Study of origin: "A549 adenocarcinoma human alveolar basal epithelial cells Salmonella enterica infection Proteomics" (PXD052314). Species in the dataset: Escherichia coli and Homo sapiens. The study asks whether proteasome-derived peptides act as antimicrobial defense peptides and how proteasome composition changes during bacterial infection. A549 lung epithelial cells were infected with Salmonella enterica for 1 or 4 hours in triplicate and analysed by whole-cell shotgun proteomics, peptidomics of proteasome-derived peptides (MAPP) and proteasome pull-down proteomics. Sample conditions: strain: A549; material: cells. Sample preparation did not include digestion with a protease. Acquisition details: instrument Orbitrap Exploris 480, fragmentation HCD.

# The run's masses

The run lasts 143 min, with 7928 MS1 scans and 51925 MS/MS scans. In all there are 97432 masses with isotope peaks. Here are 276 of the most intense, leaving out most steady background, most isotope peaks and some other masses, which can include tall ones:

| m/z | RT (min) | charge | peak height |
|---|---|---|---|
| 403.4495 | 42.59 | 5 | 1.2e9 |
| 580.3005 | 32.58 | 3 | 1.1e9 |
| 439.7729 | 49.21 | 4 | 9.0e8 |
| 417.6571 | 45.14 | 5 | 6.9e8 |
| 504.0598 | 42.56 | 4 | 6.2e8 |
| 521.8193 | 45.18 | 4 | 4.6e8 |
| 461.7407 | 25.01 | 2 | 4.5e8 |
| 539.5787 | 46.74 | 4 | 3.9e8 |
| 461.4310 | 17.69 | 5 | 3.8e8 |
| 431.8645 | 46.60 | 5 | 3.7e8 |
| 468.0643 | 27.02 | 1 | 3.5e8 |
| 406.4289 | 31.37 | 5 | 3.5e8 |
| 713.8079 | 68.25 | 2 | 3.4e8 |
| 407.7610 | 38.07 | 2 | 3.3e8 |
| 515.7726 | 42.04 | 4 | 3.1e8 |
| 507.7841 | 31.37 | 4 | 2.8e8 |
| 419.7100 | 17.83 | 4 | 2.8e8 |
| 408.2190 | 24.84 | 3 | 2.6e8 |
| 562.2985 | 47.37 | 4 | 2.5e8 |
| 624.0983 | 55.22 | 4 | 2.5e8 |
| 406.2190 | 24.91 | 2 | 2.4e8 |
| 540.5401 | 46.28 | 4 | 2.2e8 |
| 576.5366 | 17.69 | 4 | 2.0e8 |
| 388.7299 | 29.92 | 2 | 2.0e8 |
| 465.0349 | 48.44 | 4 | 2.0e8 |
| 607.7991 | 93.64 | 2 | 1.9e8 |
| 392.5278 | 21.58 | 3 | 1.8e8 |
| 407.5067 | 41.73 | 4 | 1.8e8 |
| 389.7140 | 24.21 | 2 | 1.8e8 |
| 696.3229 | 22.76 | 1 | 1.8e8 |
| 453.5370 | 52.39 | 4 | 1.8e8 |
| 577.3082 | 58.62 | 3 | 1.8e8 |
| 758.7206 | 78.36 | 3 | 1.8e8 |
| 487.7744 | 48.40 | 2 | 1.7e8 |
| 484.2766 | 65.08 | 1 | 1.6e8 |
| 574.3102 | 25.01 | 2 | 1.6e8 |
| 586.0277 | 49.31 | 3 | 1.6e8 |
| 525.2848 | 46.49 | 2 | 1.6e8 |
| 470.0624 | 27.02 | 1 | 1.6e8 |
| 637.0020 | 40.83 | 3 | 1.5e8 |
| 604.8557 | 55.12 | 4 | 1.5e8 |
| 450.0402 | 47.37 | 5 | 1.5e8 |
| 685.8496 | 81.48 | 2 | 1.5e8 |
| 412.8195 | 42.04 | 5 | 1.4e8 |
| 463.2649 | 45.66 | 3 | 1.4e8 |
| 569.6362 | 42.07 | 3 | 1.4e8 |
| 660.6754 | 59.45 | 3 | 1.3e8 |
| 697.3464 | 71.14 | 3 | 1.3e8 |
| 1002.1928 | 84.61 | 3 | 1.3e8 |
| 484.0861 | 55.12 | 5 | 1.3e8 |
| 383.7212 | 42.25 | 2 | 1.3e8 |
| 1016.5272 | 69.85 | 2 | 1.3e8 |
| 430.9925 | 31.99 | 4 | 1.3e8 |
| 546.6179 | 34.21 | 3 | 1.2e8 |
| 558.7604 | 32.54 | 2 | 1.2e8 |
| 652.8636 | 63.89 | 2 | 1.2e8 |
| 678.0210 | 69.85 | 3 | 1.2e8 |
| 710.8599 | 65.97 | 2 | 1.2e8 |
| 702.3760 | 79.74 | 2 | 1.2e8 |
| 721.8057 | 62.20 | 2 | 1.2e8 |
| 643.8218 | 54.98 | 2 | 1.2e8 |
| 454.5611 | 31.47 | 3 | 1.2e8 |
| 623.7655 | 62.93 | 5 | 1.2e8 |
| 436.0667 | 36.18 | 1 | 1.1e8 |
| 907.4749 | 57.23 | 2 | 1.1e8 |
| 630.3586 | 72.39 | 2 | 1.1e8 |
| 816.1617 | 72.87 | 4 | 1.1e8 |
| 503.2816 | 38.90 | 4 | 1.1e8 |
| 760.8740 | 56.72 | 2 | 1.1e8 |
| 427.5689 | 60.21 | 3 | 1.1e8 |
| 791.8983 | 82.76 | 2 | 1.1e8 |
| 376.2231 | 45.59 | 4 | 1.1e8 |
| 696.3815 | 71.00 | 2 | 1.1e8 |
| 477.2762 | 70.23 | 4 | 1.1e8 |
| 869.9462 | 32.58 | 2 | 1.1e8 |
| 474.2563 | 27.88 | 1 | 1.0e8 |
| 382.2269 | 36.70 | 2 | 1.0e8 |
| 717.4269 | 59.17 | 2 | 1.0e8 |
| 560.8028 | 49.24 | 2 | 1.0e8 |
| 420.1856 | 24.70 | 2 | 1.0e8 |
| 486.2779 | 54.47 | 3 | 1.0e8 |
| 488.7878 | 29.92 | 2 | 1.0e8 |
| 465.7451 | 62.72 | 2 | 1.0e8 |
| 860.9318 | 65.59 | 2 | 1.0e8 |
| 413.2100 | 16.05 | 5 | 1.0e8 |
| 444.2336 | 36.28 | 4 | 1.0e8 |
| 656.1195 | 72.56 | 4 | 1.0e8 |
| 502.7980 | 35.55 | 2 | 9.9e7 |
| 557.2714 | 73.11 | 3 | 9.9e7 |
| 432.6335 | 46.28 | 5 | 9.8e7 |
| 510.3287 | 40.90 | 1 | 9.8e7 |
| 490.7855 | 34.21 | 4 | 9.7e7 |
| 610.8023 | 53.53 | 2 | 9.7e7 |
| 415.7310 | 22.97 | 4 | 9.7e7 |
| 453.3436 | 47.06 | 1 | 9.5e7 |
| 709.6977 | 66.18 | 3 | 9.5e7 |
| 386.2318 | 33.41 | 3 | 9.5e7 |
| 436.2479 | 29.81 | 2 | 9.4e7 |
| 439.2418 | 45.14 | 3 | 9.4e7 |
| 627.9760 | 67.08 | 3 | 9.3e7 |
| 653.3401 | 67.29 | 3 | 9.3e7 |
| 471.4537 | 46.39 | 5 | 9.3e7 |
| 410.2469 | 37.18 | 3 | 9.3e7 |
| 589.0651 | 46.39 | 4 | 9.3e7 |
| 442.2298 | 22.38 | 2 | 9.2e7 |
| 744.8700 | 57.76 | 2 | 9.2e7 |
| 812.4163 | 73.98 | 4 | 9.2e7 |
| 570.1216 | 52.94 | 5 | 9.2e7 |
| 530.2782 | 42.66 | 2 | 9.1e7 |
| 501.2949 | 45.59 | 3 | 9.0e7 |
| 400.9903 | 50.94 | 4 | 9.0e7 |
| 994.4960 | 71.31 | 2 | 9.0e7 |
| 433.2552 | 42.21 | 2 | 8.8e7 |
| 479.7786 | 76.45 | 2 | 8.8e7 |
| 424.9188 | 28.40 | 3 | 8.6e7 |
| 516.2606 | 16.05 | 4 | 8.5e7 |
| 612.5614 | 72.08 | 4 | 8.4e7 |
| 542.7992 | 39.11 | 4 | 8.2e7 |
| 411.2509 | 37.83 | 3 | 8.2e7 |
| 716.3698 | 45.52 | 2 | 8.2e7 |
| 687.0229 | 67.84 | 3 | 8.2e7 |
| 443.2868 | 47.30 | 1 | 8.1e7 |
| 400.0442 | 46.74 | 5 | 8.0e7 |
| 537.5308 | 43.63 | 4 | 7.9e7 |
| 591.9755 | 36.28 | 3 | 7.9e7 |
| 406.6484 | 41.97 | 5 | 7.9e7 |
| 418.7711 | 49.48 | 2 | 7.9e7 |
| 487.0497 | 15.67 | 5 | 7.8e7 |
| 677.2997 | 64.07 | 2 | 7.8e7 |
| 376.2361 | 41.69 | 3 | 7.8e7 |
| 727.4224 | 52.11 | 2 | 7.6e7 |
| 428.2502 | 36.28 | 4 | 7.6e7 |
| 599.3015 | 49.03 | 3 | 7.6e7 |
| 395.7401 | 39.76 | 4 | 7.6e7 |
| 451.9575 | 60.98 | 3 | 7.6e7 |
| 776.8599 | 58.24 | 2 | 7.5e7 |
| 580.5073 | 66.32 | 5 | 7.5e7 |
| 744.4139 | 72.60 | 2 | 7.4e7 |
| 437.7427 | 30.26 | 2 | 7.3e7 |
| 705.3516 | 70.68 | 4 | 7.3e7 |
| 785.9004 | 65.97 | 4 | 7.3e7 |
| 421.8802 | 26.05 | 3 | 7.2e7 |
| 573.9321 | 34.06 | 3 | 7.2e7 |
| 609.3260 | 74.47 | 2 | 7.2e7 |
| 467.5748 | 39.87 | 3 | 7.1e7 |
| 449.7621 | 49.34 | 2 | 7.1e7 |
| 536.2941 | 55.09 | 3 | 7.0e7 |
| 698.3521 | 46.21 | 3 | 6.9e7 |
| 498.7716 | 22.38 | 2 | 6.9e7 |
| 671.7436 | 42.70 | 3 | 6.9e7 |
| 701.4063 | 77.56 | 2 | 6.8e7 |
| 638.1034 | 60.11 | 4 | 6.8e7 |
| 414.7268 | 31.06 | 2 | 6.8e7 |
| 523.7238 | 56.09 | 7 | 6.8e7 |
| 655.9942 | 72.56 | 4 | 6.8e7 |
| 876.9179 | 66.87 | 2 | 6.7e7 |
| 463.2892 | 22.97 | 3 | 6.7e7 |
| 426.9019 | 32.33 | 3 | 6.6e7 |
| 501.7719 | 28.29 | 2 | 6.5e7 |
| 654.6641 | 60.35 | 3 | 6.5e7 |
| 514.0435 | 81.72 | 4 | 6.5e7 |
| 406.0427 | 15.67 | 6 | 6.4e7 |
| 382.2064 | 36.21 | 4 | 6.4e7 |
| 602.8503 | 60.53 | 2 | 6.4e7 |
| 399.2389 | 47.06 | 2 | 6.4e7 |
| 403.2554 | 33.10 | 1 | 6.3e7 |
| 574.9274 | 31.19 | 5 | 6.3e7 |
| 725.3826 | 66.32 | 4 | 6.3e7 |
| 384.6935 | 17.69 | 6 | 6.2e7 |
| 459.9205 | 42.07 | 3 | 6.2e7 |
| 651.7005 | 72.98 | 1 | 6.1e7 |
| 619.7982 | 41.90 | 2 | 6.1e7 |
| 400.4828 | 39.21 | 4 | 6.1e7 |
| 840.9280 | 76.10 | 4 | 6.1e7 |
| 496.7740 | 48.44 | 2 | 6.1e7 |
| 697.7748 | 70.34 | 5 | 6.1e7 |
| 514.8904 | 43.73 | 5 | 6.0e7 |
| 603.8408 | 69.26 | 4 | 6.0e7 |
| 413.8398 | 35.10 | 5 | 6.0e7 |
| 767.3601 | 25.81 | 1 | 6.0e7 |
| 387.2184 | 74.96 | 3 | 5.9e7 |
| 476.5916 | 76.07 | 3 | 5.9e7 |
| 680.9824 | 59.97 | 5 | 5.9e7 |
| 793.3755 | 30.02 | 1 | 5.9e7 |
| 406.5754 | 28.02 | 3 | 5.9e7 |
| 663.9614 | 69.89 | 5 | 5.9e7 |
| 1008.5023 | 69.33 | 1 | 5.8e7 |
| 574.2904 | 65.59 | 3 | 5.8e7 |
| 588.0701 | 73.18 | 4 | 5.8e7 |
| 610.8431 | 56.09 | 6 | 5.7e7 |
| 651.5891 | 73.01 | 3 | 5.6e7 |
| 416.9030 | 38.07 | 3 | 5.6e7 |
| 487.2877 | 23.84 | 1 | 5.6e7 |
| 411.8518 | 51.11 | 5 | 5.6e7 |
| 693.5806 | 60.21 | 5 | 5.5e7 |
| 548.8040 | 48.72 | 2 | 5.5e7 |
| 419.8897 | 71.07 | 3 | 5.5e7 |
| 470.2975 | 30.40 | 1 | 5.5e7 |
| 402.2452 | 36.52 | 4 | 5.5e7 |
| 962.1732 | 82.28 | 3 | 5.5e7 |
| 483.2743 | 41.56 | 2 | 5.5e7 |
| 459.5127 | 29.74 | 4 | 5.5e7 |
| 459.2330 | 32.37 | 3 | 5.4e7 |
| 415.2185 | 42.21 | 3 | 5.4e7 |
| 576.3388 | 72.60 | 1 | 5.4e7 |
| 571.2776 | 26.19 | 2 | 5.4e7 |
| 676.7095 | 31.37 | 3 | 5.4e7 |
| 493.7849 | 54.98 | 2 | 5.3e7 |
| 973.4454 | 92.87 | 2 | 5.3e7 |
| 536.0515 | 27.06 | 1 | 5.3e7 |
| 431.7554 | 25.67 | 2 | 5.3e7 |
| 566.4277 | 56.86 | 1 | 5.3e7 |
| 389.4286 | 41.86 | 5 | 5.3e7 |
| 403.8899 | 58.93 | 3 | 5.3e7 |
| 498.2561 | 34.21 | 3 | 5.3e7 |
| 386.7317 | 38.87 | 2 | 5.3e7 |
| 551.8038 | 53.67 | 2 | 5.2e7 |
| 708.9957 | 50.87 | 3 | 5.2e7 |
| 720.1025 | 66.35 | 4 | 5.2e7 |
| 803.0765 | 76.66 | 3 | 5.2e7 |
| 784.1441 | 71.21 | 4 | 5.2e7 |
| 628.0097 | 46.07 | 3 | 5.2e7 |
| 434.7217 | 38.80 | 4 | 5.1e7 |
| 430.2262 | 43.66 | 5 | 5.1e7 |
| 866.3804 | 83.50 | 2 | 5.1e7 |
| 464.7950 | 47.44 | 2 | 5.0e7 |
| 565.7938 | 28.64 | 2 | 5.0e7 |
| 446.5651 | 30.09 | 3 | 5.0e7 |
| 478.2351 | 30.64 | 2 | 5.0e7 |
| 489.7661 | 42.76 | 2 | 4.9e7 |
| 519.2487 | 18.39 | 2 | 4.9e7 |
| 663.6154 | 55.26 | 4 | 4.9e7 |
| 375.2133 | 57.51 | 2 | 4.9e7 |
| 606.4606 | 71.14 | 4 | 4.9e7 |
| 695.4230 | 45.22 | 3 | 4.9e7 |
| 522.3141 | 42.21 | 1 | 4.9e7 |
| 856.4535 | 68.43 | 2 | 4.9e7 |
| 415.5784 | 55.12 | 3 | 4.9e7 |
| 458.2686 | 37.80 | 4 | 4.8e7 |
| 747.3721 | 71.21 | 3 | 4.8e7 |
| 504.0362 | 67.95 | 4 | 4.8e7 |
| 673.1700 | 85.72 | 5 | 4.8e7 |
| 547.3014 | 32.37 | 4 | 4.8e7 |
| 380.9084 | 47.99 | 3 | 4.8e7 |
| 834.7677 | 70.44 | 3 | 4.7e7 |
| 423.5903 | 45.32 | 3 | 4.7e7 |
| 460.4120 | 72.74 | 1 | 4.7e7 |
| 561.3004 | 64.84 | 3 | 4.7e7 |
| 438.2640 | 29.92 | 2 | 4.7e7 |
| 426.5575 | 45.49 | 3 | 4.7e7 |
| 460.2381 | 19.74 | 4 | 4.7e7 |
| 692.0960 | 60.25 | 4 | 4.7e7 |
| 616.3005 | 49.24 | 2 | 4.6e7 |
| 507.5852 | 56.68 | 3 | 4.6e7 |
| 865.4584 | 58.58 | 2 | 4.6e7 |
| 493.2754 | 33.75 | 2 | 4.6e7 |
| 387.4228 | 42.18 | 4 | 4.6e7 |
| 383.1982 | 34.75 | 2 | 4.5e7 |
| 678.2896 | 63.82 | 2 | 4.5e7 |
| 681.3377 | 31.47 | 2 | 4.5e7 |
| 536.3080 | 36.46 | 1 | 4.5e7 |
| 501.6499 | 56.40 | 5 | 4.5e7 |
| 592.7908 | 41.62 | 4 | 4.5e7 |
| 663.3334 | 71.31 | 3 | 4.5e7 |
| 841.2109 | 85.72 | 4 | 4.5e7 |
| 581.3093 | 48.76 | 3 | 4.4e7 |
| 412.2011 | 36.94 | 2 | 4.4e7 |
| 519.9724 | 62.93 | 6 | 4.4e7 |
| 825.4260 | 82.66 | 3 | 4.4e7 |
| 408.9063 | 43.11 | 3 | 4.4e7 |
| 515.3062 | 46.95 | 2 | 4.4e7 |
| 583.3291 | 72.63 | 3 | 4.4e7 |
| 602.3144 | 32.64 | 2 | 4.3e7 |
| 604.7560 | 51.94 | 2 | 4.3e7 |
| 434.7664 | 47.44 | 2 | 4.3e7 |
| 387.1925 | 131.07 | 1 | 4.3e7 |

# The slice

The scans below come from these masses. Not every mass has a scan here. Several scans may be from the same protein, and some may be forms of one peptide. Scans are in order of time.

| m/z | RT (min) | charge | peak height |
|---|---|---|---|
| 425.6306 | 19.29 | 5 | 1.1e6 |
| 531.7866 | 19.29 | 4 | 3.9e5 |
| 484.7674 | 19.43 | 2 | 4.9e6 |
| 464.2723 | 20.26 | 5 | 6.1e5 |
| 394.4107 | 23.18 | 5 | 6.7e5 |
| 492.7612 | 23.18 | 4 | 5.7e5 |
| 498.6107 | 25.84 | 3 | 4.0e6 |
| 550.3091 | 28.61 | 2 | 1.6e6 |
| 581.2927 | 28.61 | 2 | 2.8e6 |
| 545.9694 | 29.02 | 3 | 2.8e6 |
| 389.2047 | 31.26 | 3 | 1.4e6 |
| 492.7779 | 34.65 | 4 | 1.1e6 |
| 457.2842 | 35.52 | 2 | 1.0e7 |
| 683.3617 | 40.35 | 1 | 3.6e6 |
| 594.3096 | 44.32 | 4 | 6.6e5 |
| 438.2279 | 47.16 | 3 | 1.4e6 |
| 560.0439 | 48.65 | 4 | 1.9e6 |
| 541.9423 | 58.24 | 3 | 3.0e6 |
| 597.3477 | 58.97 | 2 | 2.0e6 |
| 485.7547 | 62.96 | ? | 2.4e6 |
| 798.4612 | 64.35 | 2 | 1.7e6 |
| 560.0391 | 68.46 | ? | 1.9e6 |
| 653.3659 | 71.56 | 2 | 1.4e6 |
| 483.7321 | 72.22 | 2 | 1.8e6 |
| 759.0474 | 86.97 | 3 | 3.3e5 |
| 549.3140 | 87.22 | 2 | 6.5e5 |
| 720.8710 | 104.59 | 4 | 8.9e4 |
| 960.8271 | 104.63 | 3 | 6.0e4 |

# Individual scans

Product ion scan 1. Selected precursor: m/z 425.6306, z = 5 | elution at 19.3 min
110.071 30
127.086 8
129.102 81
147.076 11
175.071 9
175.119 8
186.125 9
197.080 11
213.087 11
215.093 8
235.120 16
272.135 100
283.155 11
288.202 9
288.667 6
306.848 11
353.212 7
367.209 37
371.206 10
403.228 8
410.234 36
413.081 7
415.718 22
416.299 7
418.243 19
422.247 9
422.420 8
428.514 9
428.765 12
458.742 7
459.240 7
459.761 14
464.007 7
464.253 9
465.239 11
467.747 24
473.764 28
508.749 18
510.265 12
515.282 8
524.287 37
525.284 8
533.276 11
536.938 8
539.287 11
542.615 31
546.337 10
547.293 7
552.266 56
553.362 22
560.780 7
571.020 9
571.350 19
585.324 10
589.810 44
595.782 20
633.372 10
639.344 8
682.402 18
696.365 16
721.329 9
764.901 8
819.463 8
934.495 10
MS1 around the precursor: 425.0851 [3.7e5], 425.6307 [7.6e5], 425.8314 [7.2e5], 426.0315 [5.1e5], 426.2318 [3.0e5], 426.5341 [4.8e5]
Potential peptides:
- RDVKPHNVMIDHEHRKL [99%]
Source protein: Casein kinase II subunit alpha (CSNK2A1, P68400) (or a close relative)
Peak labels: 416.299 (y3) | 553.362 (y4) | 682.402 (y5) | 819.463 (y6) | 410.234 (y6^2+) | 934.495 (y7) | 467.747 (y7^2+) | 524.287 (y8^2+) | 589.810 (y9^2+) | 639.344 (y10^2+) | 696.365 (y11^2+) | 764.901 (y12^2+) | 510.265 (y12^3+) | 542.615 (y13^3+) | 585.324 (y14^3+) | 272.135 (b2) | 371.206 (b3) | 367.209 (b6^2+) | 283.155 (b7^3+) | 473.764 (b8^2+) | 539.287 (b9^2+) | 458.742 (y7-H2O^2+) | 459.240 (y7-NH3^2+) | 515.282 (y8-H2O^2+) | 415.718 (b7-NH3^2+) | 235.120 (int(PH)) | 110.071 (immonium H)

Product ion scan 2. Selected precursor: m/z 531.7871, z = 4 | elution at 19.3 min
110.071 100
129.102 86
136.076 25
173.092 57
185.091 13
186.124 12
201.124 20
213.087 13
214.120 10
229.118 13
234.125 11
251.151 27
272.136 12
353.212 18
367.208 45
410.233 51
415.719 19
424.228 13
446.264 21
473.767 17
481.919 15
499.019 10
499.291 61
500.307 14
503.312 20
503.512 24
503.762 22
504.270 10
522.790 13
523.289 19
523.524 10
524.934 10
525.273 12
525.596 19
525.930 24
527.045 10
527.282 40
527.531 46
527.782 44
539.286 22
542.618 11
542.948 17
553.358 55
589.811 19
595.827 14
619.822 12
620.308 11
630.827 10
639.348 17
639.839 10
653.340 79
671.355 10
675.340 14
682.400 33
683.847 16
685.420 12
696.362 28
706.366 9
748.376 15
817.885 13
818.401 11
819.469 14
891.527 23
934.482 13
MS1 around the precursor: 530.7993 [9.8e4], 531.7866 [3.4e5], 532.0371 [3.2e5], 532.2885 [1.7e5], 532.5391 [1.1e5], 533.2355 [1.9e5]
The same neutral mass as scan 1, in a different charge state and at about the same time. Shared peaks include scan 1's y5, y6, y6^2+, y7, y9^2+, y10^2+, y11^2+ and y13^3+.
Potential peptides:
- RDVKPHNVMIDHEHRKL [99%]
Source protein: Casein kinase II subunit alpha (CSNK2A1, P68400) (or a close relative)
Peak labels: 553.358 (y4) | 682.400 (y5) | 819.469 (y6) | 410.233 (y6^2+) | 934.482 (y7) | 589.811 (y9^2+) | 639.348 (y10^2+) | 696.362 (y11^2+) | 542.618 (y13^3+) | 272.136 (b2) | 499.291 (b4) | 367.208 (b6^2+) | 424.228 (b7^2+) | 473.767 (b8^2+) | 539.286 (b9^2+) | 595.827 (b10^2+) | 653.340 (b11^2+) | 630.827 (y10-NH3^2+) | 415.719 (b7-NH3^2+) | 527.282 (prec-H2O^4+) | 527.531 (prec-NH3^4+) | 186.124 (int(NV-CO)) | 201.124 (int(ID-CO)) | 214.120 (int(NV)) | 229.118 (int(ID)) | 110.071 (immonium H) | 527.782 (prec-NH3^4+ isotope) | 542.948 (y13^3+ isotope)

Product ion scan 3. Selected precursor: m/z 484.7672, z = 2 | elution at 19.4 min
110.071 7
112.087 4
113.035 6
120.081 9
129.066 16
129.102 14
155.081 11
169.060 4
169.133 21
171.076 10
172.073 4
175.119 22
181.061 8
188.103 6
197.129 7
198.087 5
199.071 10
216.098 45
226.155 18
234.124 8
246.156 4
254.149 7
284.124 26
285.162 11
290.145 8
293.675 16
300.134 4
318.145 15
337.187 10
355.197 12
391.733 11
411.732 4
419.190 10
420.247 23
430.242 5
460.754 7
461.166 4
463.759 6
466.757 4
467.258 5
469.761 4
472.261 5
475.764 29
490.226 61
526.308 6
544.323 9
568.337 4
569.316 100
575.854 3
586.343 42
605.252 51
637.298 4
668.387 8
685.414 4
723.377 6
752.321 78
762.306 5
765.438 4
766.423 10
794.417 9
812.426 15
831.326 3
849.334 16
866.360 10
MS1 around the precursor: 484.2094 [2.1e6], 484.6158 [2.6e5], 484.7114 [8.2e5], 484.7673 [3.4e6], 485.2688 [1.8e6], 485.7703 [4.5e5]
Potential peptides:
- (ac)-SGPVPSRAR [99%]
Source protein: Casein kinase II subunit alpha (CSNK2A1, P68400) (or a close relative)
Peak labels: 175.119 (y1) | 246.156 (y2) | 586.343 (y5) | 293.675 (y5^2+) | 685.414 (y6) | 391.733 (y7^2+) | 420.247 (y8^2+) | 284.124 (b3) | 723.377 (b7) | 794.417 (b8) | 472.261 (y4-NH3) | 568.337 (y5-H2O) | 569.316 (y5-NH3) | 285.162 (y5-NH3^2+) | 668.387 (y6-NH3) | 765.438 (y7-NH3) | 411.732 (y8-NH3^2+) | 169.060 (b2-H2O) | 766.423 (a8) | 475.764 (prec-H2O^2+) | 254.149 (int(GPV)) | 112.087 (immonium R-NH3)

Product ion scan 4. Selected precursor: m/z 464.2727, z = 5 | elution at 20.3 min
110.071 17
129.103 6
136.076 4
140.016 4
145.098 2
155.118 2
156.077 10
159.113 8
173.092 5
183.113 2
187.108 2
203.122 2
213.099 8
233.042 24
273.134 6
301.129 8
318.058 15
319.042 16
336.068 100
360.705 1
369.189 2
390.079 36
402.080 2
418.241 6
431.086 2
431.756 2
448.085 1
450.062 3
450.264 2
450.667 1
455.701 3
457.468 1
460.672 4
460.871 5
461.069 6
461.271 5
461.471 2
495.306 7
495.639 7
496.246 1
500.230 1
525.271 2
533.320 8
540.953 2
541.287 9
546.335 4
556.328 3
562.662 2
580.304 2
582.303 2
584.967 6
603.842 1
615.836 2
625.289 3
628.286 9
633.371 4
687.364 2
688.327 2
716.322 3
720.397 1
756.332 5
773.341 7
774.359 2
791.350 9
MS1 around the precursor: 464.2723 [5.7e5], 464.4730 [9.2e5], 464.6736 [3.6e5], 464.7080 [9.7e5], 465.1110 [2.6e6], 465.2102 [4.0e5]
Potential peptides:
- LRARGKRLGFITNNSSKTRAA [90%]
Source protein: Glycerol-3-phosphate phosphatase (PGP, A6NDG6)
Peak labels: 418.241 (y4) | 546.335 (y5) | 633.371 (y6) | 720.397 (y7) | 360.705 (y7^2+) | 525.271 (y10^2+) | 495.306 (b13^3+) | 533.320 (b14^3+) | 460.672 (prec-H2O^5+) | 460.871 (prec-NH3^5+) | 461.069 (prec-NH3^5+ isotope) | 461.271 (prec-NH3^5+ 2nd isotope) | 461.471 (prec-NH3^5+ 3rd isotope) | 495.639 (b13^3+ isotope)
Apparently also in the isolation window: HYGAMGVGH [z=2] - 156.077 (y1) | 213.099 (y2) | 301.129 (b2) | 369.189 (y4) | 500.230 (y5) | 628.286 (y7) | 716.322 (b7) | 773.341 (b8) | 791.350 (y8)

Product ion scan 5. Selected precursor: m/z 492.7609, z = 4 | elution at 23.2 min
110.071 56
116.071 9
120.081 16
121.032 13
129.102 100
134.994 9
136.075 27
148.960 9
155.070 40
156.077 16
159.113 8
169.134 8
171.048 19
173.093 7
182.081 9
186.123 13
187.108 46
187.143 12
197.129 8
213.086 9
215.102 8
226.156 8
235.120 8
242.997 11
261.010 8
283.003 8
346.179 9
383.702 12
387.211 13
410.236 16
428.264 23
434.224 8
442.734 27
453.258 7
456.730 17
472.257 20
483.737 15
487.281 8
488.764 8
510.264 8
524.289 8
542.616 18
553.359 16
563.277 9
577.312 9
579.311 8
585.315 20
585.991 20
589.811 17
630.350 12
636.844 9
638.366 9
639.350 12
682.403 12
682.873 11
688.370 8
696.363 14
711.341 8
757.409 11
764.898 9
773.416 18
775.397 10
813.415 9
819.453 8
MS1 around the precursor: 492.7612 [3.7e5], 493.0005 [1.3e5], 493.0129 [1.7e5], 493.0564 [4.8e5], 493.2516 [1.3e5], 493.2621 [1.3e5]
Relative to scan 1, the neutral mass is about 156.10 Da lighter. Recurring here: that scan's y8^2+, y9^2+, y10^2+, y11^2+, y12^2+, y12^3+, y13^3+ and y14^3+. Shifted by that mass: scan 1's b3 to 215.102 (b2 here).
Potential peptides:
- DVKPHNVMIDHEHRKL [99%]
Source protein: Casein kinase II subunit alpha (CSNK2A1, P68400) (or a close relative)
Peak labels: 553.359 (y4) | 682.403 (y5) | 819.453 (y6) | 410.236 (y6^2+) | 524.289 (y8^2+) | 589.811 (y9^2+) | 639.350 (y10^2+) | 696.363 (y11^2+) | 764.898 (y12^2+) | 510.264 (y12^3+) | 813.415 (y13^2+) | 542.616 (y13^3+) | 585.315 (y14^3+) | 215.102 (b2) | 577.312 (b5) | 346.179 (b6^2+) | 630.350 (y10-H2O^2+) | 187.108 (a2) | 110.071 (immonium H)

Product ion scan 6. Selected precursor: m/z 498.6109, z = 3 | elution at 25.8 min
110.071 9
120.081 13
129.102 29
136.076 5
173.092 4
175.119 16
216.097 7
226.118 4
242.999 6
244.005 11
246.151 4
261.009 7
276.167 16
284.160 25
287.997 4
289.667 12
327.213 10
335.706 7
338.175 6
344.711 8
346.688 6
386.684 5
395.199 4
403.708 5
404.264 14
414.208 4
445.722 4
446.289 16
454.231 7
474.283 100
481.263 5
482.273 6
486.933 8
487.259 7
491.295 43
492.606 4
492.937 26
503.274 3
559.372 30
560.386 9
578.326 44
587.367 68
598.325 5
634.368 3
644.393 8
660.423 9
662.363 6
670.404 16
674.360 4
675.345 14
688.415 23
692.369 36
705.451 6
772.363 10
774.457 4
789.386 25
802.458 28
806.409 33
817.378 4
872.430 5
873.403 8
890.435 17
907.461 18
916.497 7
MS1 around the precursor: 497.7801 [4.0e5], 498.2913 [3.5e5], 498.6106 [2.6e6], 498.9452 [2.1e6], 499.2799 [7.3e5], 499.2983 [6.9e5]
Potential peptides:
- RLGFITNNSSKTR [99%]
Source protein: Glycerol-3-phosphate phosphatase (PGP, A6NDG6)
Peak labels: 175.119 (y1) | 276.167 (y2) | 404.264 (y3) | 491.295 (y4) | 246.151 (y4^2+) | 578.326 (y5) | 289.667 (y5^2+) | 692.369 (y6) | 346.688 (y6^2+) | 806.409 (y7) | 403.708 (y7^2+) | 907.461 (y8) | 454.231 (y8^2+) | 327.213 (b3) | 474.283 (b4) | 587.367 (b5) | 688.415 (b6) | 344.711 (b6^2+) | 802.458 (b7) | 916.497 (b8) | 674.360 (y6-H2O) | 675.345 (y6-NH3) | 338.175 (y6-NH3^2+) | 789.386 (y7-NH3) | 395.199 (y7-NH3^2+) | 890.435 (y8-NH3) | 445.722 (y8-NH3^2+) | 670.404 (b6-H2O) | 335.706 (b6-H2O^2+) | 446.289 (a4) | 559.372 (a5) | 660.423 (a6) | 492.606 (prec-H2O^3+) | 492.937 (prec-NH3^3+) | 216.097 (int(TN)) | 120.081 (immonium F)

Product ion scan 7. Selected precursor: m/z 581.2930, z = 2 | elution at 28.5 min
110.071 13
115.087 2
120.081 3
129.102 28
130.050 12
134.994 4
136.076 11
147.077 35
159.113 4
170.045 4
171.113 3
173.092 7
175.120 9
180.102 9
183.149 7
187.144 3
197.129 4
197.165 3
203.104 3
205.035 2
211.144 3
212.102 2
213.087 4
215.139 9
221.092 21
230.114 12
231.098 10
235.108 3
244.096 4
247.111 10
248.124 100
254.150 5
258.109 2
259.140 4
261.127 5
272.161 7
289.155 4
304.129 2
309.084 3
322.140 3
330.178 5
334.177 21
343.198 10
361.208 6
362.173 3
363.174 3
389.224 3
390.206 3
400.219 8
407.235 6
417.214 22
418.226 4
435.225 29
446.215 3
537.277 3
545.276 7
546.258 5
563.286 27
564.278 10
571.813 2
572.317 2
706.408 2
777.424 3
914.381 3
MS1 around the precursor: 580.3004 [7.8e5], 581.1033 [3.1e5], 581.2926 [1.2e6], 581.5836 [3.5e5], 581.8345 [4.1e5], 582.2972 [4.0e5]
Potential peptides: no reliable match

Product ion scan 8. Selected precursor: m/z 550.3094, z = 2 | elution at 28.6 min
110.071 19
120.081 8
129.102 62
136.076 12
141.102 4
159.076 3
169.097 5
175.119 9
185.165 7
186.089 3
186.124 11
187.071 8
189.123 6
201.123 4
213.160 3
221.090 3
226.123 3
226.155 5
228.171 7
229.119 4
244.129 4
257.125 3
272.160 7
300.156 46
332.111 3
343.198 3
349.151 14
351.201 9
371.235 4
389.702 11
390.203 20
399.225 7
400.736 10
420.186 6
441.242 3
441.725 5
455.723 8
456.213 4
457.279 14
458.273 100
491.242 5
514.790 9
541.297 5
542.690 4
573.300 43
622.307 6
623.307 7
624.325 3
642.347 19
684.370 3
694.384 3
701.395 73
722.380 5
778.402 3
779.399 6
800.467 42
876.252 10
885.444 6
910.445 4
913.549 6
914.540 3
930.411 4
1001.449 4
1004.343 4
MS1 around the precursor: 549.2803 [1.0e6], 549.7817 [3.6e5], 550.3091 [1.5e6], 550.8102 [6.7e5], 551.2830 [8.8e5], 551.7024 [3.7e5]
Potential peptides:
- ADIVKDPVSR [99%]
Source protein: Casein kinase II subunit alpha (CSNK2A1, P68400) (or a close relative)
Peak labels: 175.119 (y1) | 458.273 (y4) | 573.300 (y5) | 701.395 (y6) | 351.201 (y6^2+) | 800.467 (y7) | 400.736 (y7^2+) | 913.549 (y8) | 457.279 (y8^2+) | 514.790 (y9^2+) | 187.071 (b2) | 300.156 (b3) | 399.225 (b4) | 642.347 (b6) | 441.242 (y4-NH3) | 684.370 (y6-NH3) | 722.380 (b7-NH3) | 159.076 (a2) | 272.160 (a3) | 185.165 (int(IV-CO)) | 201.123 (int(DI-CO)) | 213.160 (int(IV)) | 228.171 (int(VK)) | 229.119 (int(DI)) | 244.129 (int(KD)) | 343.198 (int(VKD))

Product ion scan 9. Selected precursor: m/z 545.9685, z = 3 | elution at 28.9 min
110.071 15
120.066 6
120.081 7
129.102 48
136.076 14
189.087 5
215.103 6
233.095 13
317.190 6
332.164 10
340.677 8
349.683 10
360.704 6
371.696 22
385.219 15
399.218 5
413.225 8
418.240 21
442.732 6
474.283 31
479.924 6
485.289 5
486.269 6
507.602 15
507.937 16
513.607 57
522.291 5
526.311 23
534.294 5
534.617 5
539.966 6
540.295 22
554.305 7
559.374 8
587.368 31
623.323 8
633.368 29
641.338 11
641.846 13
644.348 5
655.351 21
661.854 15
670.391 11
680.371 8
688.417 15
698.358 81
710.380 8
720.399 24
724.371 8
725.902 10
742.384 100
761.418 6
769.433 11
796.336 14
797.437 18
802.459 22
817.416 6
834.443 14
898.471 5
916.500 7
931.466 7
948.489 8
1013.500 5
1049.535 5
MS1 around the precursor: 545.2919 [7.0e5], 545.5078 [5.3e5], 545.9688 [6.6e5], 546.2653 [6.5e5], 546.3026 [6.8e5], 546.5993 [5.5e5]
Compared with scan 6, this peptide measures about 142.07 Da heavier. The peaks in common include scan 6's b4, b5, b6, b7 and b8. Moved by the same mass, divided by the ion's charge: scan 6's y1 to 317.190 (y3 here), y2 to 418.240 (y4 here), y4 to 633.368 (y6 here), y5 to 720.399 (y7 here), y5^2+ to 360.704 (y7^2+ here).
Potential peptides:
- RLGFITNNSSKTRAA [99%]
Source protein: Glycerol-3-phosphate phosphatase (PGP, A6NDG6)
Peak labels: 317.190 (y3) | 418.240 (y4) | 633.368 (y6) | 720.399 (y7) | 360.704 (y7^2+) | 834.443 (y8) | 948.489 (y9) | 1049.535 (y10) | 655.351 (y12^2+) | 474.283 (b4) | 587.368 (b5) | 688.417 (b6) | 802.459 (b7) | 916.500 (b8) | 817.416 (y8-NH3) | 931.466 (y9-NH3) | 559.374 (a5) | 539.966 (prec-H2O^3+) | 540.295 (prec-NH3^3+) | 120.081 (immonium F)

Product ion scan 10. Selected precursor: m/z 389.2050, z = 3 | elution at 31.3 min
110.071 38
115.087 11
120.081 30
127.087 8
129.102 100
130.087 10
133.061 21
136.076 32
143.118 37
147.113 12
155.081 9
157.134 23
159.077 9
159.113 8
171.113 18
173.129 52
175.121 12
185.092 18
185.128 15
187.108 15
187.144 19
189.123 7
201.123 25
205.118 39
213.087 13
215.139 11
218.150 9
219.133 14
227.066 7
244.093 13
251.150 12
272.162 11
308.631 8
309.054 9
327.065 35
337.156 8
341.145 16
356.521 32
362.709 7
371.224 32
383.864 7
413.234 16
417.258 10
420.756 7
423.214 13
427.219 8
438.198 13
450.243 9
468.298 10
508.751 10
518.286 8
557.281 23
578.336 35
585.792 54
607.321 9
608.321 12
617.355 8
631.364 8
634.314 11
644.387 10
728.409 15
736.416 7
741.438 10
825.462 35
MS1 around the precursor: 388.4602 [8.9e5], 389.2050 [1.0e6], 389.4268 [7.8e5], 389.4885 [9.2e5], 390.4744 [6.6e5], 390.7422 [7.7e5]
Potential peptides:
- PDQPPYHLKA [99%]
Source protein: Ubiquitin/ISG15-conjugating enzyme E2 L6 (UBE2L6, O14933)
Peak labels: 218.150 (y2) | 728.409 (y6) | 825.462 (y7) | 413.234 (y7^2+) | 213.087 (b2) | 341.145 (b3) | 438.198 (b4) | 201.123 (y2-NH3) | 185.092 (a2) | 608.321 (int(PPYHL)) | 736.416 (int(PPYHLK)) | 110.071 (immonium H) | 136.076 (immonium Y)

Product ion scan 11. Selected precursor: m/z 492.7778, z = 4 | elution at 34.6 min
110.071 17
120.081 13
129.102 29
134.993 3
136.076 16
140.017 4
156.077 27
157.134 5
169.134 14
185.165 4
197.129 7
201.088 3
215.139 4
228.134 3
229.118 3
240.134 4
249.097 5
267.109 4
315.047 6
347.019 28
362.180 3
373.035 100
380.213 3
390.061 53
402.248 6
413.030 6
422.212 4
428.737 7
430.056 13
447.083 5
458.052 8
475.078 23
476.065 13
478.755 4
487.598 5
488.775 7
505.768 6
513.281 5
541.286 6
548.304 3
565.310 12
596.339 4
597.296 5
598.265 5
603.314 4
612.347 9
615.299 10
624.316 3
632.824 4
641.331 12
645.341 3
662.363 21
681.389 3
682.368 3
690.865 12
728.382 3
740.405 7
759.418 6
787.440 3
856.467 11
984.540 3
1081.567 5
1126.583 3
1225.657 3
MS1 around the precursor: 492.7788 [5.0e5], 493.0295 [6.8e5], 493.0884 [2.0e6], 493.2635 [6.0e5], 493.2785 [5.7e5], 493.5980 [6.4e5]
Potential peptides:
- KELEDLQKKPPPYLRN [99%]
Source protein: Ubiquitin/ISG15-conjugating enzyme E2 L6 (UBE2L6, O14933)
Peak labels: 402.248 (y3) | 565.310 (y4) | 662.363 (y5) | 759.418 (y6) | 380.213 (y6^2+) | 856.467 (y7) | 428.737 (y7^2+) | 615.299 (b5) | 728.382 (b6) | 984.540 (b8) | 645.341 (y5-NH3) | 612.347 (y10-NH3^2+) | 240.134 (b2-H2O) | 597.296 (b5-H2O) | 598.265 (b5-NH3) | 548.304 (b9-NH3^2+) | 596.339 (b10-H2O^2+) | 136.076 (immonium Y)

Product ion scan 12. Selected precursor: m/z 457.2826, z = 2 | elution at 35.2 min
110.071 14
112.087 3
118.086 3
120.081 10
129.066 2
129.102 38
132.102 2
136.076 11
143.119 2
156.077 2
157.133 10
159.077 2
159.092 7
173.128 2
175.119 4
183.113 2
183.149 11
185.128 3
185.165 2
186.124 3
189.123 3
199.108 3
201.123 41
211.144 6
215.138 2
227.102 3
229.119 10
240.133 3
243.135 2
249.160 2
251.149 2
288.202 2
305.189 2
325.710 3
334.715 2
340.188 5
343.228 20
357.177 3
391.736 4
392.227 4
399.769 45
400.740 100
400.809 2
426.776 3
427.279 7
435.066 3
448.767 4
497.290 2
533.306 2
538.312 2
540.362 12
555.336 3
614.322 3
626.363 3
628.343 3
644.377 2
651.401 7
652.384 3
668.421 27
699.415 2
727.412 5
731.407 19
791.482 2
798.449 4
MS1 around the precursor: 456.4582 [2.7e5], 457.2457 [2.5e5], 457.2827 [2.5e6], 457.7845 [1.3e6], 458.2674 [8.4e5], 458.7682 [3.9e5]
Potential peptides: not identified
Some peaks fit a peptide that may have been co-isolated: ALSERAVAV [z=2] - 118.086 (y1) | 185.128 (b2) | 189.123 (y2) | 628.343 (b6) | 644.377 (y6) | 727.412 (b7) | 731.407 (y7) | 798.449 (b8)

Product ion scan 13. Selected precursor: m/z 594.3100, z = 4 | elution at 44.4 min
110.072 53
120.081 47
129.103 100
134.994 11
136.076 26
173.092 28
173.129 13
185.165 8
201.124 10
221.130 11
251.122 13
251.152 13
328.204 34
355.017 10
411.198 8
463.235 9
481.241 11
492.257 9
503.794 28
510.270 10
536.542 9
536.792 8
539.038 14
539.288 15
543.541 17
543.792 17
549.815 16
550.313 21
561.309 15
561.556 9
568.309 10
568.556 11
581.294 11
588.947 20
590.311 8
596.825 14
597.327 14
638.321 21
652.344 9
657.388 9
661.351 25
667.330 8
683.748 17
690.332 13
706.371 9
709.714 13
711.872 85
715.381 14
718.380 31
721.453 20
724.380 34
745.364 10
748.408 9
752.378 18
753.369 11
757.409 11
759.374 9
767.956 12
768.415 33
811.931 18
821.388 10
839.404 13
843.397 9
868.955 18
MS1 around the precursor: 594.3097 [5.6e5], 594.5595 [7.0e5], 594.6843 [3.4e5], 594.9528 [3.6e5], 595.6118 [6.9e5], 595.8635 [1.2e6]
Potential peptides:
- HLGTTQNSLTEADFRELGRKT [99%]
Source protein: Vacuolar protein sorting-associated protein 4B (VPS4B, O75351)
Peak labels: 503.794 (y8^2+) | 561.309 (y9^2+) | 596.825 (y10^2+) | 661.351 (y11^2+) | 711.872 (y12^2+) | 768.415 (y13^2+) | 811.931 (y14^2+) | 868.955 (y15^2+) | 251.152 (b2) | 510.270 (b5) | 638.321 (b6) | 752.378 (b7) | 839.404 (b8) | 652.344 (y11-H2O^2+) | 492.257 (b5-H2O) | 821.388 (b8-H2O) | 411.198 (b8-H2O^2+) | 724.380 (a7) | 110.072 (immonium H) | 120.081 (immonium F) | 597.327 (y10^2+ isotope)

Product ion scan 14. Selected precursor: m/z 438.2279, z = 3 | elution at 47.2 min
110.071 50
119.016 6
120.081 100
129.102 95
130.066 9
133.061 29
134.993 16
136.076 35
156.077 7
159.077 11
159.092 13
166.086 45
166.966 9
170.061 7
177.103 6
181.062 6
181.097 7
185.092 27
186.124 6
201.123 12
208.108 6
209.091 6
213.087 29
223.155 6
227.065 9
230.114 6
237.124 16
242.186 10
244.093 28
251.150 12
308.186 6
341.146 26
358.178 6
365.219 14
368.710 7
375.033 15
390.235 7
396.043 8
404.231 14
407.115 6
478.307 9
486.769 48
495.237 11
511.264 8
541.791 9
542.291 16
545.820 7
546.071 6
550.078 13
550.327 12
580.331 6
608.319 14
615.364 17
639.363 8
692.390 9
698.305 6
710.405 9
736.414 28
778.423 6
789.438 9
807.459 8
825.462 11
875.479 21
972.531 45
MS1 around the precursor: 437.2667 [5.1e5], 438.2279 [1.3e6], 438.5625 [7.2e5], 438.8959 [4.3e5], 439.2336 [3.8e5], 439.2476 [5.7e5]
Compared with scan 10, the neutral mass is about 147.07 Da heavier. Shared peaks include scan 10's b2 and b3. Moved by the same mass, divided by the ion's charge: that scan's y2 to 365.219 (y3 here), y6 to 875.479 (y7 here), y7 to 972.531 (y8 here), y7^2+ to 486.769 (y8^2+ here).
Potential peptides:
- PDQPPYHLKAF [99%]
Source protein: Ubiquitin/ISG15-conjugating enzyme E2 L6 (UBE2L6, O14933)
Peak labels: 166.086 (y1) | 237.124 (y2) | 365.219 (y3) | 478.307 (y4) | 615.364 (y5) | 308.186 (y5^2+) | 778.423 (y6) | 875.479 (y7) | 972.531 (y8) | 486.769 (y8^2+) | 213.087 (b2) | 341.146 (b3) | 542.291 (y9-NH3^2+) | 185.092 (a2) | 223.155 (int(HL-CO)) | 242.186 (int(LK)) | 244.093 (int(DQ)) | 251.150 (int(HL)) | 358.178 (int(PPY)) | 495.237 (int(PPYH)) | 511.264 (int(PYHL)) | 608.319 (int(PPYHL)) | 639.363 (int(PYHLK)) | 736.414 (int(PPYHLK)) | 110.071 (immonium H) | 120.081 (immonium F) | 136.076 (immonium Y)

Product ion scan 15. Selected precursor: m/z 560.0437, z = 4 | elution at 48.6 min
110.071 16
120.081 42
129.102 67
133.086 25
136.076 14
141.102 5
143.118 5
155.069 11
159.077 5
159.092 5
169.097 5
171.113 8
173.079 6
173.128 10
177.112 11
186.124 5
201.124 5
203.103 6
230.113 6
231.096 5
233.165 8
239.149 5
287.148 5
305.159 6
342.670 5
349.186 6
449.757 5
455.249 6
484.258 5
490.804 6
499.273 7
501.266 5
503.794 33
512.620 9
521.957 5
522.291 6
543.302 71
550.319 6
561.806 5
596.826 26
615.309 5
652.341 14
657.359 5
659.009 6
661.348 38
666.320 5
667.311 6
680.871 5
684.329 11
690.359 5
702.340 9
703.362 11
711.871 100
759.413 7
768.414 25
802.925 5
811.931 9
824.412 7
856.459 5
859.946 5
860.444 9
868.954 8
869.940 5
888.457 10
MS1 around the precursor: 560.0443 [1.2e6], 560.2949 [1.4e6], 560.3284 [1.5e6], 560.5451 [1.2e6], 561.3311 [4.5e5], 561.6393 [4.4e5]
Relative to scan 13, this peptide measures about 137.07 Da lighter. Shared peaks include that scan's y8^2+, y10^2+, y11^2+, y12^2+, y13^2+, y14^2+ and y15^2+. Shifted by that mass: that scan's b6 to 501.266 (b5 here), b7 to 615.309 (b6 here), b8 to 702.340 (b7 here).
Potential peptides:
- LGTTQNSLTEADFRELGRKT [90%]
Source protein: Vacuolar protein sorting-associated protein 4B (VPS4B, O75351)
Peak labels: 503.794 (y8^2+) | 596.826 (y10^2+) | 661.348 (y11^2+) | 711.871 (y12^2+) | 768.414 (y13^2+) | 811.931 (y14^2+) | 868.954 (y15^2+) | 171.113 (b2) | 501.266 (b5) | 615.309 (b6) | 702.340 (b7) | 652.341 (y11-H2O^2+) | 703.362 (y12-NH3^2+) | 759.413 (y13-H2O^2+) | 802.925 (y14-H2O^2+) | 859.946 (y15-H2O^2+) | 860.444 (y15-NH3^2+) | 684.329 (b7-H2O) | 143.118 (a2) | 159.077 (int(GT)) | 173.128 (int(SL-CO)) | 201.124 (int(SL)) | 203.103 (int(TT)) | 230.113 (int(TQ)) | 231.096 (int(TE)) | 120.081 (immonium F)

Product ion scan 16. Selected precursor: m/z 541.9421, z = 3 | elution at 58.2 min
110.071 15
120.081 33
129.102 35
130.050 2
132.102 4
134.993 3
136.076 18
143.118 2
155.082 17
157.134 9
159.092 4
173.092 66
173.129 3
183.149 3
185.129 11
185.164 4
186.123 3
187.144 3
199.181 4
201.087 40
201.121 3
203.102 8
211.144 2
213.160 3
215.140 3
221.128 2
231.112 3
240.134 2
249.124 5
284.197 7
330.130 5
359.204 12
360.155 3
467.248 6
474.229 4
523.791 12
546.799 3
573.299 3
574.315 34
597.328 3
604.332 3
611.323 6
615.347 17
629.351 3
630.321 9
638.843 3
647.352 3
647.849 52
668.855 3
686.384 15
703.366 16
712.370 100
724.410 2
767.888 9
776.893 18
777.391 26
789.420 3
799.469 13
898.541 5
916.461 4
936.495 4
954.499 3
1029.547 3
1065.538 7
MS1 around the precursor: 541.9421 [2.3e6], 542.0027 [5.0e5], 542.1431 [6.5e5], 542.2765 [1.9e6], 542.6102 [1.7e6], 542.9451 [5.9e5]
Potential peptides:
- AEEFTLRFGVDRPS [99%]
Source protein: Ubiquitin/ISG15-conjugating enzyme E2 L6 (UBE2L6, O14933)
Peak labels: 203.102 (y2) | 359.204 (y3) | 474.229 (y4) | 573.299 (y5) | 630.321 (y6) | 777.391 (y7) | 467.248 (y8^2+) | 523.791 (y9^2+) | 574.315 (y10^2+) | 647.849 (y11^2+) | 712.370 (y12^2+) | 776.893 (y13^2+) | 201.087 (b2) | 330.130 (b3) | 916.461 (y8-NH3) | 1029.547 (y9-NH3) | 638.843 (y11-H2O^2+) | 703.366 (y12-H2O^2+) | 767.888 (y13-H2O^2+) | 173.092 (a2) | 187.144 (int(TL-CO)) | 215.140 (int(TL)) | 221.128 (int(FT-CO)) | 231.112 (int(FT-H2O)) | 249.124 (int(FT)) | 120.081 (immonium F)

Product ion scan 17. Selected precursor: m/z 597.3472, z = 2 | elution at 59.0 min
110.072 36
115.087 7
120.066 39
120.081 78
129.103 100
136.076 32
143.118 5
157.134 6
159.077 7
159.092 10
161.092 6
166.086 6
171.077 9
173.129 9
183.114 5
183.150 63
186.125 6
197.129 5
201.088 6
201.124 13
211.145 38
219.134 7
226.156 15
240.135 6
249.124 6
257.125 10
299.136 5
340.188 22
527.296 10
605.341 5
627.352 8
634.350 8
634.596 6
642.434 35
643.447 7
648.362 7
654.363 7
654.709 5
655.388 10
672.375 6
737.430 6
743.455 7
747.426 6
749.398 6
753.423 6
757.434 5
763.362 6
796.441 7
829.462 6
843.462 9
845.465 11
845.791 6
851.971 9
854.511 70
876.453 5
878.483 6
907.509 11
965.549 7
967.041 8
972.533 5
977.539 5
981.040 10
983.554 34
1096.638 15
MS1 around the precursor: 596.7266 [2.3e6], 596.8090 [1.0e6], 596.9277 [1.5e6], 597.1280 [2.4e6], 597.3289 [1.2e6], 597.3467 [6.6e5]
Potential peptides:
- PLEPDVRAVVV [98%]
Source protein: Glycerol-3-phosphate phosphatase (PGP, A6NDG6)
Peak labels: 642.434 (y6) | 854.511 (y8) | 983.554 (y9) | 1096.638 (y10) | 211.145 (b2) | 340.188 (b3) | 878.483 (b8) | 977.539 (b9) | 965.549 (y9-H2O) | 183.150 (a2)

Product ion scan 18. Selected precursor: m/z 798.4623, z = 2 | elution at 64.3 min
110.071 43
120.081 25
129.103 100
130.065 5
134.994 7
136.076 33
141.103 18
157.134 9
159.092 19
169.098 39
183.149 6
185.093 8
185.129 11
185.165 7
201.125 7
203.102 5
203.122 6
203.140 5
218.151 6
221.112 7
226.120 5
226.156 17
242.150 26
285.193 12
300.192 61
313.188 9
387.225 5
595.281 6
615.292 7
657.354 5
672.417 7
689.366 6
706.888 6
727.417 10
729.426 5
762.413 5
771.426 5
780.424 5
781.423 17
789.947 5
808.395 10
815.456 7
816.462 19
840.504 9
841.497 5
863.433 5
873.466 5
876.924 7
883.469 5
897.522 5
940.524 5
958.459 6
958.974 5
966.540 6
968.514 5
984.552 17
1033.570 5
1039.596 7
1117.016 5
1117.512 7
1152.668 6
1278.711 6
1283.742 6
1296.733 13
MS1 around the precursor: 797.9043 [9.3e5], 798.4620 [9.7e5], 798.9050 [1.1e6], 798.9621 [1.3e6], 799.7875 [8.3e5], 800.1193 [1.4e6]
Potential peptides:
- LAGAPAPKAYVLGSPAL [99%]
Source protein: Glycerol-3-phosphate phosphatase (PGP, A6NDG6)
Peak labels: 203.140 (y2) | 300.192 (y3) | 387.225 (y4) | 1283.742 (y13) | 185.129 (b2) | 242.150 (b3) | 313.188 (b4) | 940.524 (b10) | 1039.596 (b11) | 1296.733 (b14) | 157.134 (a2) | 285.193 (a4) | 789.947 (prec-NH3^2+) | 226.120 (int(GAP)) | 136.076 (immonium Y)

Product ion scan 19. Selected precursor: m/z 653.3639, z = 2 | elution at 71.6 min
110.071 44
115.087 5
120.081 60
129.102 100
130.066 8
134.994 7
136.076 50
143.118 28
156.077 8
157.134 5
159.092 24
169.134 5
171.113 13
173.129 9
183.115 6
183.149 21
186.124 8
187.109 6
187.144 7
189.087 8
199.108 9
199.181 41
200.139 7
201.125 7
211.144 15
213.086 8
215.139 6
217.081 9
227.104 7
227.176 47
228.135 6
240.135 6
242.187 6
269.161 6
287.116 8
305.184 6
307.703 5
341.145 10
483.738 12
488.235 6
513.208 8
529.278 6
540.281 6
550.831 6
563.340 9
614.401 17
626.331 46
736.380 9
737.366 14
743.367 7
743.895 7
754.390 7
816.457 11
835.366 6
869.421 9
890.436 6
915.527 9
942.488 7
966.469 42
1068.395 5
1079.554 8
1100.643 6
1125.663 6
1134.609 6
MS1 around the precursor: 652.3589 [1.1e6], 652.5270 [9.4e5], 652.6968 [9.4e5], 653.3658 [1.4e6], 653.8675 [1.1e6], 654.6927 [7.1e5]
Potential peptides:
- LLLPDQPPYHL [99%]
Source protein: Ubiquitin/ISG15-conjugating enzyme E2 L6 (UBE2L6, O14933)
Peak labels: 269.161 (y2) | 529.278 (y4) | 626.331 (y5) | 754.390 (y6) | 869.421 (y7) | 966.469 (y8) | 483.738 (y8^2+) | 1079.554 (y9) | 540.281 (y9^2+) | 227.176 (b2) | 737.366 (y6-NH3) | 199.181 (a2) | 341.145 (int(PDQ)) | 110.071 (immonium H) | 136.076 (immonium Y)

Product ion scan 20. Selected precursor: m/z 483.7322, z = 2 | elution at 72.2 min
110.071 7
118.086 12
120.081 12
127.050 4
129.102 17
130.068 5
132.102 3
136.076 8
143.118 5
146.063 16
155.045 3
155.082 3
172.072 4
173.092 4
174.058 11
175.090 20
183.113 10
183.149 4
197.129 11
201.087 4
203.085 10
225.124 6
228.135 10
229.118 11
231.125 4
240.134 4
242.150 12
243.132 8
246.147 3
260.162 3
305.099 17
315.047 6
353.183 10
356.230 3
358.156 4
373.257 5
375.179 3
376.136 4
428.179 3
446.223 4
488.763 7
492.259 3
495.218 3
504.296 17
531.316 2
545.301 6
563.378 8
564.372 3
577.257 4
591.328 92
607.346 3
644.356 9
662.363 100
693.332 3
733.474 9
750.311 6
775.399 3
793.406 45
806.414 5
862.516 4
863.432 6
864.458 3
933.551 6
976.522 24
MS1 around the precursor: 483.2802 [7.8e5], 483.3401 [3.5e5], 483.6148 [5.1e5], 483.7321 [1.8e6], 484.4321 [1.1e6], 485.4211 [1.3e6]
Potential peptides:
- (ac)-MMASMRVV [99%]
Source protein: Ubiquitin/ISG15-conjugating enzyme E2 L6 (UBE2L6, O14933)
Peak labels: 118.086 (y1) | 373.257 (y3) | 504.296 (y4) | 591.328 (y5) | 662.363 (y6) | 793.406 (y7) | 174.058 (b1) | 305.099 (b2) | 376.136 (b3) | 750.311 (b6) | 356.230 (y3-NH3) | 644.356 (y6-H2O) | 775.399 (y7-H2O) | 146.063 (a1) | 175.090 (int(MA-CO)) | 203.085 (int(MA)) | 375.179 (int(SMR))

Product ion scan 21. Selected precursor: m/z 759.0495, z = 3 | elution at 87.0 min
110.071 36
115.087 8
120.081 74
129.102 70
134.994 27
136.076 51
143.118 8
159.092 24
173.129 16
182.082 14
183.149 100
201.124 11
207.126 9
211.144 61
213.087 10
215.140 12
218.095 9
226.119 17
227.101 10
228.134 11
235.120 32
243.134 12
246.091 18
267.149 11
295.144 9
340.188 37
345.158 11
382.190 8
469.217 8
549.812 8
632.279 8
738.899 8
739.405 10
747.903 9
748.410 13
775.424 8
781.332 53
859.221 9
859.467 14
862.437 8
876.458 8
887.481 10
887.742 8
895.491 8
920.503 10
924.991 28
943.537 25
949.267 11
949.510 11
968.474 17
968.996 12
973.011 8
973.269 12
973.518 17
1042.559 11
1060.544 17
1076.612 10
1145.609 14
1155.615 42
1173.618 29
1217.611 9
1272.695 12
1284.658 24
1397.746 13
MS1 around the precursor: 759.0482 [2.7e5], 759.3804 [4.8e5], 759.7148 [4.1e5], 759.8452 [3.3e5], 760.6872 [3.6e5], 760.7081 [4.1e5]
Potential peptides:
- PLEPDVRAVVVGFDPHFSYM [90%]
Source protein: Glycerol-3-phosphate phosphatase (PGP, A6NDG6)
Peak labels: 781.332 (y6) | 862.437 (y15^2+) | 968.474 (y17^2+) | 211.144 (b2) | 340.188 (b3) | 1076.612 (b10) | 747.903 (b14^2+) | 738.899 (b14-H2O^2+) | 973.011 (b18-H2O^2+) | 183.149 (a2) | 382.190 (int(PHF)) | 469.217 (int(PHFS)) | 110.071 (immonium H) | 120.081 (immonium F) | 136.076 (immonium Y) | 739.405 (b14-H2O^2+ isotope) | 748.410 (b14^2+ isotope) | 973.518 (b18-H2O^2+ isotope)

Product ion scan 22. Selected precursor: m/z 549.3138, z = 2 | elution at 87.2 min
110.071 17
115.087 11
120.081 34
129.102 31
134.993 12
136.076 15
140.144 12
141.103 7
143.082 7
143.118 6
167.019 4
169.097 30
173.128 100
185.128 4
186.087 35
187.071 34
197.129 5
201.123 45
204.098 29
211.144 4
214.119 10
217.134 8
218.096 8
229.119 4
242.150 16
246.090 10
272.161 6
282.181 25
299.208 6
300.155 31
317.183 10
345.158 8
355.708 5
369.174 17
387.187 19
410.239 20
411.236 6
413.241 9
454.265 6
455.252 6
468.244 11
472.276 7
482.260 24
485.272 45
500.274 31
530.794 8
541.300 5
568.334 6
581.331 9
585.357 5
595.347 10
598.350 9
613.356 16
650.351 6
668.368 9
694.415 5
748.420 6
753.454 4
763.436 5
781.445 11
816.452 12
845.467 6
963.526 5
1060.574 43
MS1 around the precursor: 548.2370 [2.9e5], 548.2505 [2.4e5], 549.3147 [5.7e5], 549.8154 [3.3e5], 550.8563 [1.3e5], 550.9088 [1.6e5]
Potential peptides:
- SIADLLPALQG [99%]
Source protein: Glycerol-3-phosphate phosphatase (PGP, A6NDG6)
Peak labels: 204.098 (y2) | 317.183 (y3) | 485.272 (y5) | 201.123 (b2) | 272.161 (b3) | 387.187 (b4) | 500.274 (b5) | 613.356 (b6) | 781.445 (b8) | 186.087 (y2-H2O) | 187.071 (y2-NH3) | 300.155 (y3-NH3) | 468.244 (y5-NH3) | 581.331 (y6-NH3) | 694.415 (y7-NH3) | 369.174 (b4-H2O) | 482.260 (b5-H2O) | 595.347 (b6-H2O) | 763.436 (b8-H2O) | 173.128 (a2) | 472.276 (a5) | 585.357 (a6) | 753.454 (a8) | 141.103 (int(PA-CO)) | 169.097 (int(PA)) | 185.128 (int(IA)) | 211.144 (int(LP)) | 229.119 (int(DL)) | 242.150 (int(LQ)) | 282.181 (int(LPA)) | 410.239 (int(PALQ)) | 413.241 (int(IADL))

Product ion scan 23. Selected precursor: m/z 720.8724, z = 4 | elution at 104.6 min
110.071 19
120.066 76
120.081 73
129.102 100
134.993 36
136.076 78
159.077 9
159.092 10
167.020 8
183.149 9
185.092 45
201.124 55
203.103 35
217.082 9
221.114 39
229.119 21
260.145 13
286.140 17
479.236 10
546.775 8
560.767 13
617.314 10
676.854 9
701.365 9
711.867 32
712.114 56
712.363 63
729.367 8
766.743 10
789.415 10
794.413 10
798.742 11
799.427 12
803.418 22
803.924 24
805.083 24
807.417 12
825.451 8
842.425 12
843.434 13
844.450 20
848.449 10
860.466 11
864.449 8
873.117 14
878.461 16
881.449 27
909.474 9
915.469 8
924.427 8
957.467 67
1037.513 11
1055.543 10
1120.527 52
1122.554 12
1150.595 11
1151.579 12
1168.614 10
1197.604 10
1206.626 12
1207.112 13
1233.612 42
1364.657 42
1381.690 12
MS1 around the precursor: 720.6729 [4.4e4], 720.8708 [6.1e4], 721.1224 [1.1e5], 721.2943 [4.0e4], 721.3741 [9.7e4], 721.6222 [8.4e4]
Potential peptides:
- DLAGRDLTDYLMKILTERGYSFTTT [90%]
Peak labels: 120.066 (y1) | 221.114 (y2) | 229.119 (b2) | 957.467 (b9) | 479.236 (b9^2+) | 1120.527 (b10) | 560.767 (b10^2+) | 1233.612 (b11) | 617.314 (b11^2+) | 1364.657 (b12) | 803.418 (b14^2+) | 1206.626 (b21^2+) | 203.103 (y2-H2O) | 794.413 (b14-H2O^2+) | 1197.604 (b21-H2O^2+) | 201.124 (a2) | 217.082 (int(TD)) | 260.145 (int(MK)) | 120.081 (immonium F) | 136.076 (immonium Y) | 803.924 (b14^2+ isotope)

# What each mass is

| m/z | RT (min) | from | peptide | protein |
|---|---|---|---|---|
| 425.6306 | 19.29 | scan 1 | RDVKPHNVMIDHEHRKL | CSNK2A1 (or a close relative) |
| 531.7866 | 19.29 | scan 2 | RDVKPHNVMIDHEHRKL | CSNK2A1 (or a close relative) |
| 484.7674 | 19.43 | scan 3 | (ac)-SGPVPSRAR | CSNK2A1 (or a close relative) |
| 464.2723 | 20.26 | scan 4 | LRARGKRLGFITNNSSKTRAA | PGP |
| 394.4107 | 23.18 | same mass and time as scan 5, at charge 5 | DVKPHNVMIDHEHRKL | CSNK2A1 (or a close relative) |
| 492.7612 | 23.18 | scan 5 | DVKPHNVMIDHEHRKL | CSNK2A1 (or a close relative) |
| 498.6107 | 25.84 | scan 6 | RLGFITNNSSKTR | PGP |
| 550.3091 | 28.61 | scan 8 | ADIVKDPVSR | CSNK2A1 (or a close relative) |
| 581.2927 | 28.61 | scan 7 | unknown | - |
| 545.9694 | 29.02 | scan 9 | RLGFITNNSSKTRAA | PGP |
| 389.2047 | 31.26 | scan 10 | PDQPPYHLKA | UBE2L6 |
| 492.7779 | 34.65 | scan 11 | KELEDLQKKPPPYLRN | UBE2L6 |
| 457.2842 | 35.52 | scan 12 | unknown | - |
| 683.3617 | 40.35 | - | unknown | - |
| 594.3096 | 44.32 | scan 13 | HLGTTQNSLTEADFRELGRKT | VPS4B |
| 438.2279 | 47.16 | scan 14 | PDQPPYHLKAF | UBE2L6 |
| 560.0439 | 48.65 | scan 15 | LGTTQNSLTEADFRELGRKT | VPS4B |
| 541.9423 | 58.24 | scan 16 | AEEFTLRFGVDRPS | UBE2L6 |
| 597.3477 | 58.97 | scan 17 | PLEPDVRAVVV | PGP |
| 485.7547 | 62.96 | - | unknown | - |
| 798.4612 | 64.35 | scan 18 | LAGAPAPKAYVLGSPAL | PGP |
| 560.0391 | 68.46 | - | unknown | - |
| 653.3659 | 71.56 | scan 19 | LLLPDQPPYHL | UBE2L6 |
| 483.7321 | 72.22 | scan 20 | (ac)-MMASMRVV | UBE2L6 |
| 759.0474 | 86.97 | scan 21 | PLEPDVRAVVVGFDPHFSYM | PGP |
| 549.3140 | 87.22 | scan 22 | SIADLLPALQG | PGP |
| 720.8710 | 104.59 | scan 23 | DLAGRDLTDYLMKILTERGYSFTTT | - |
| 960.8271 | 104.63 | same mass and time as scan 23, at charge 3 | DLAGRDLTDYLMKILTERGYSFTTT | - |

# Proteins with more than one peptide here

- Scans 1, 2, 3, 5 and 8: 4 peptides of Casein kinase II subunit alpha (CSNK2A1, P68400). These scans cover residues 2-10, 98-107 and 155-171 of its 391 residues. Each could also come from a close relative.
- Scans 4, 6, 9, 17, 18, 21 and 22: 7 peptides of Glycerol-3-phosphate phosphatase (PGP, A6NDG6). These scans cover residues 56-76, 113-129, 160-179 and 311-321 of its 321 residues.
- Scans 10, 11, 14, 16, 19 and 20: 6 peptides of Ubiquitin/ISG15-conjugating enzyme E2 L6 (UBE2L6, O14933). These scans cover residues 1-24, 38-51 and 140-153 of its 153 residues.
- Scans 13 and 15: 2 peptides of Vacuolar protein sorting-associated protein 4B (VPS4B, O75351). These scans cover residues 313-333 of its 444 residues.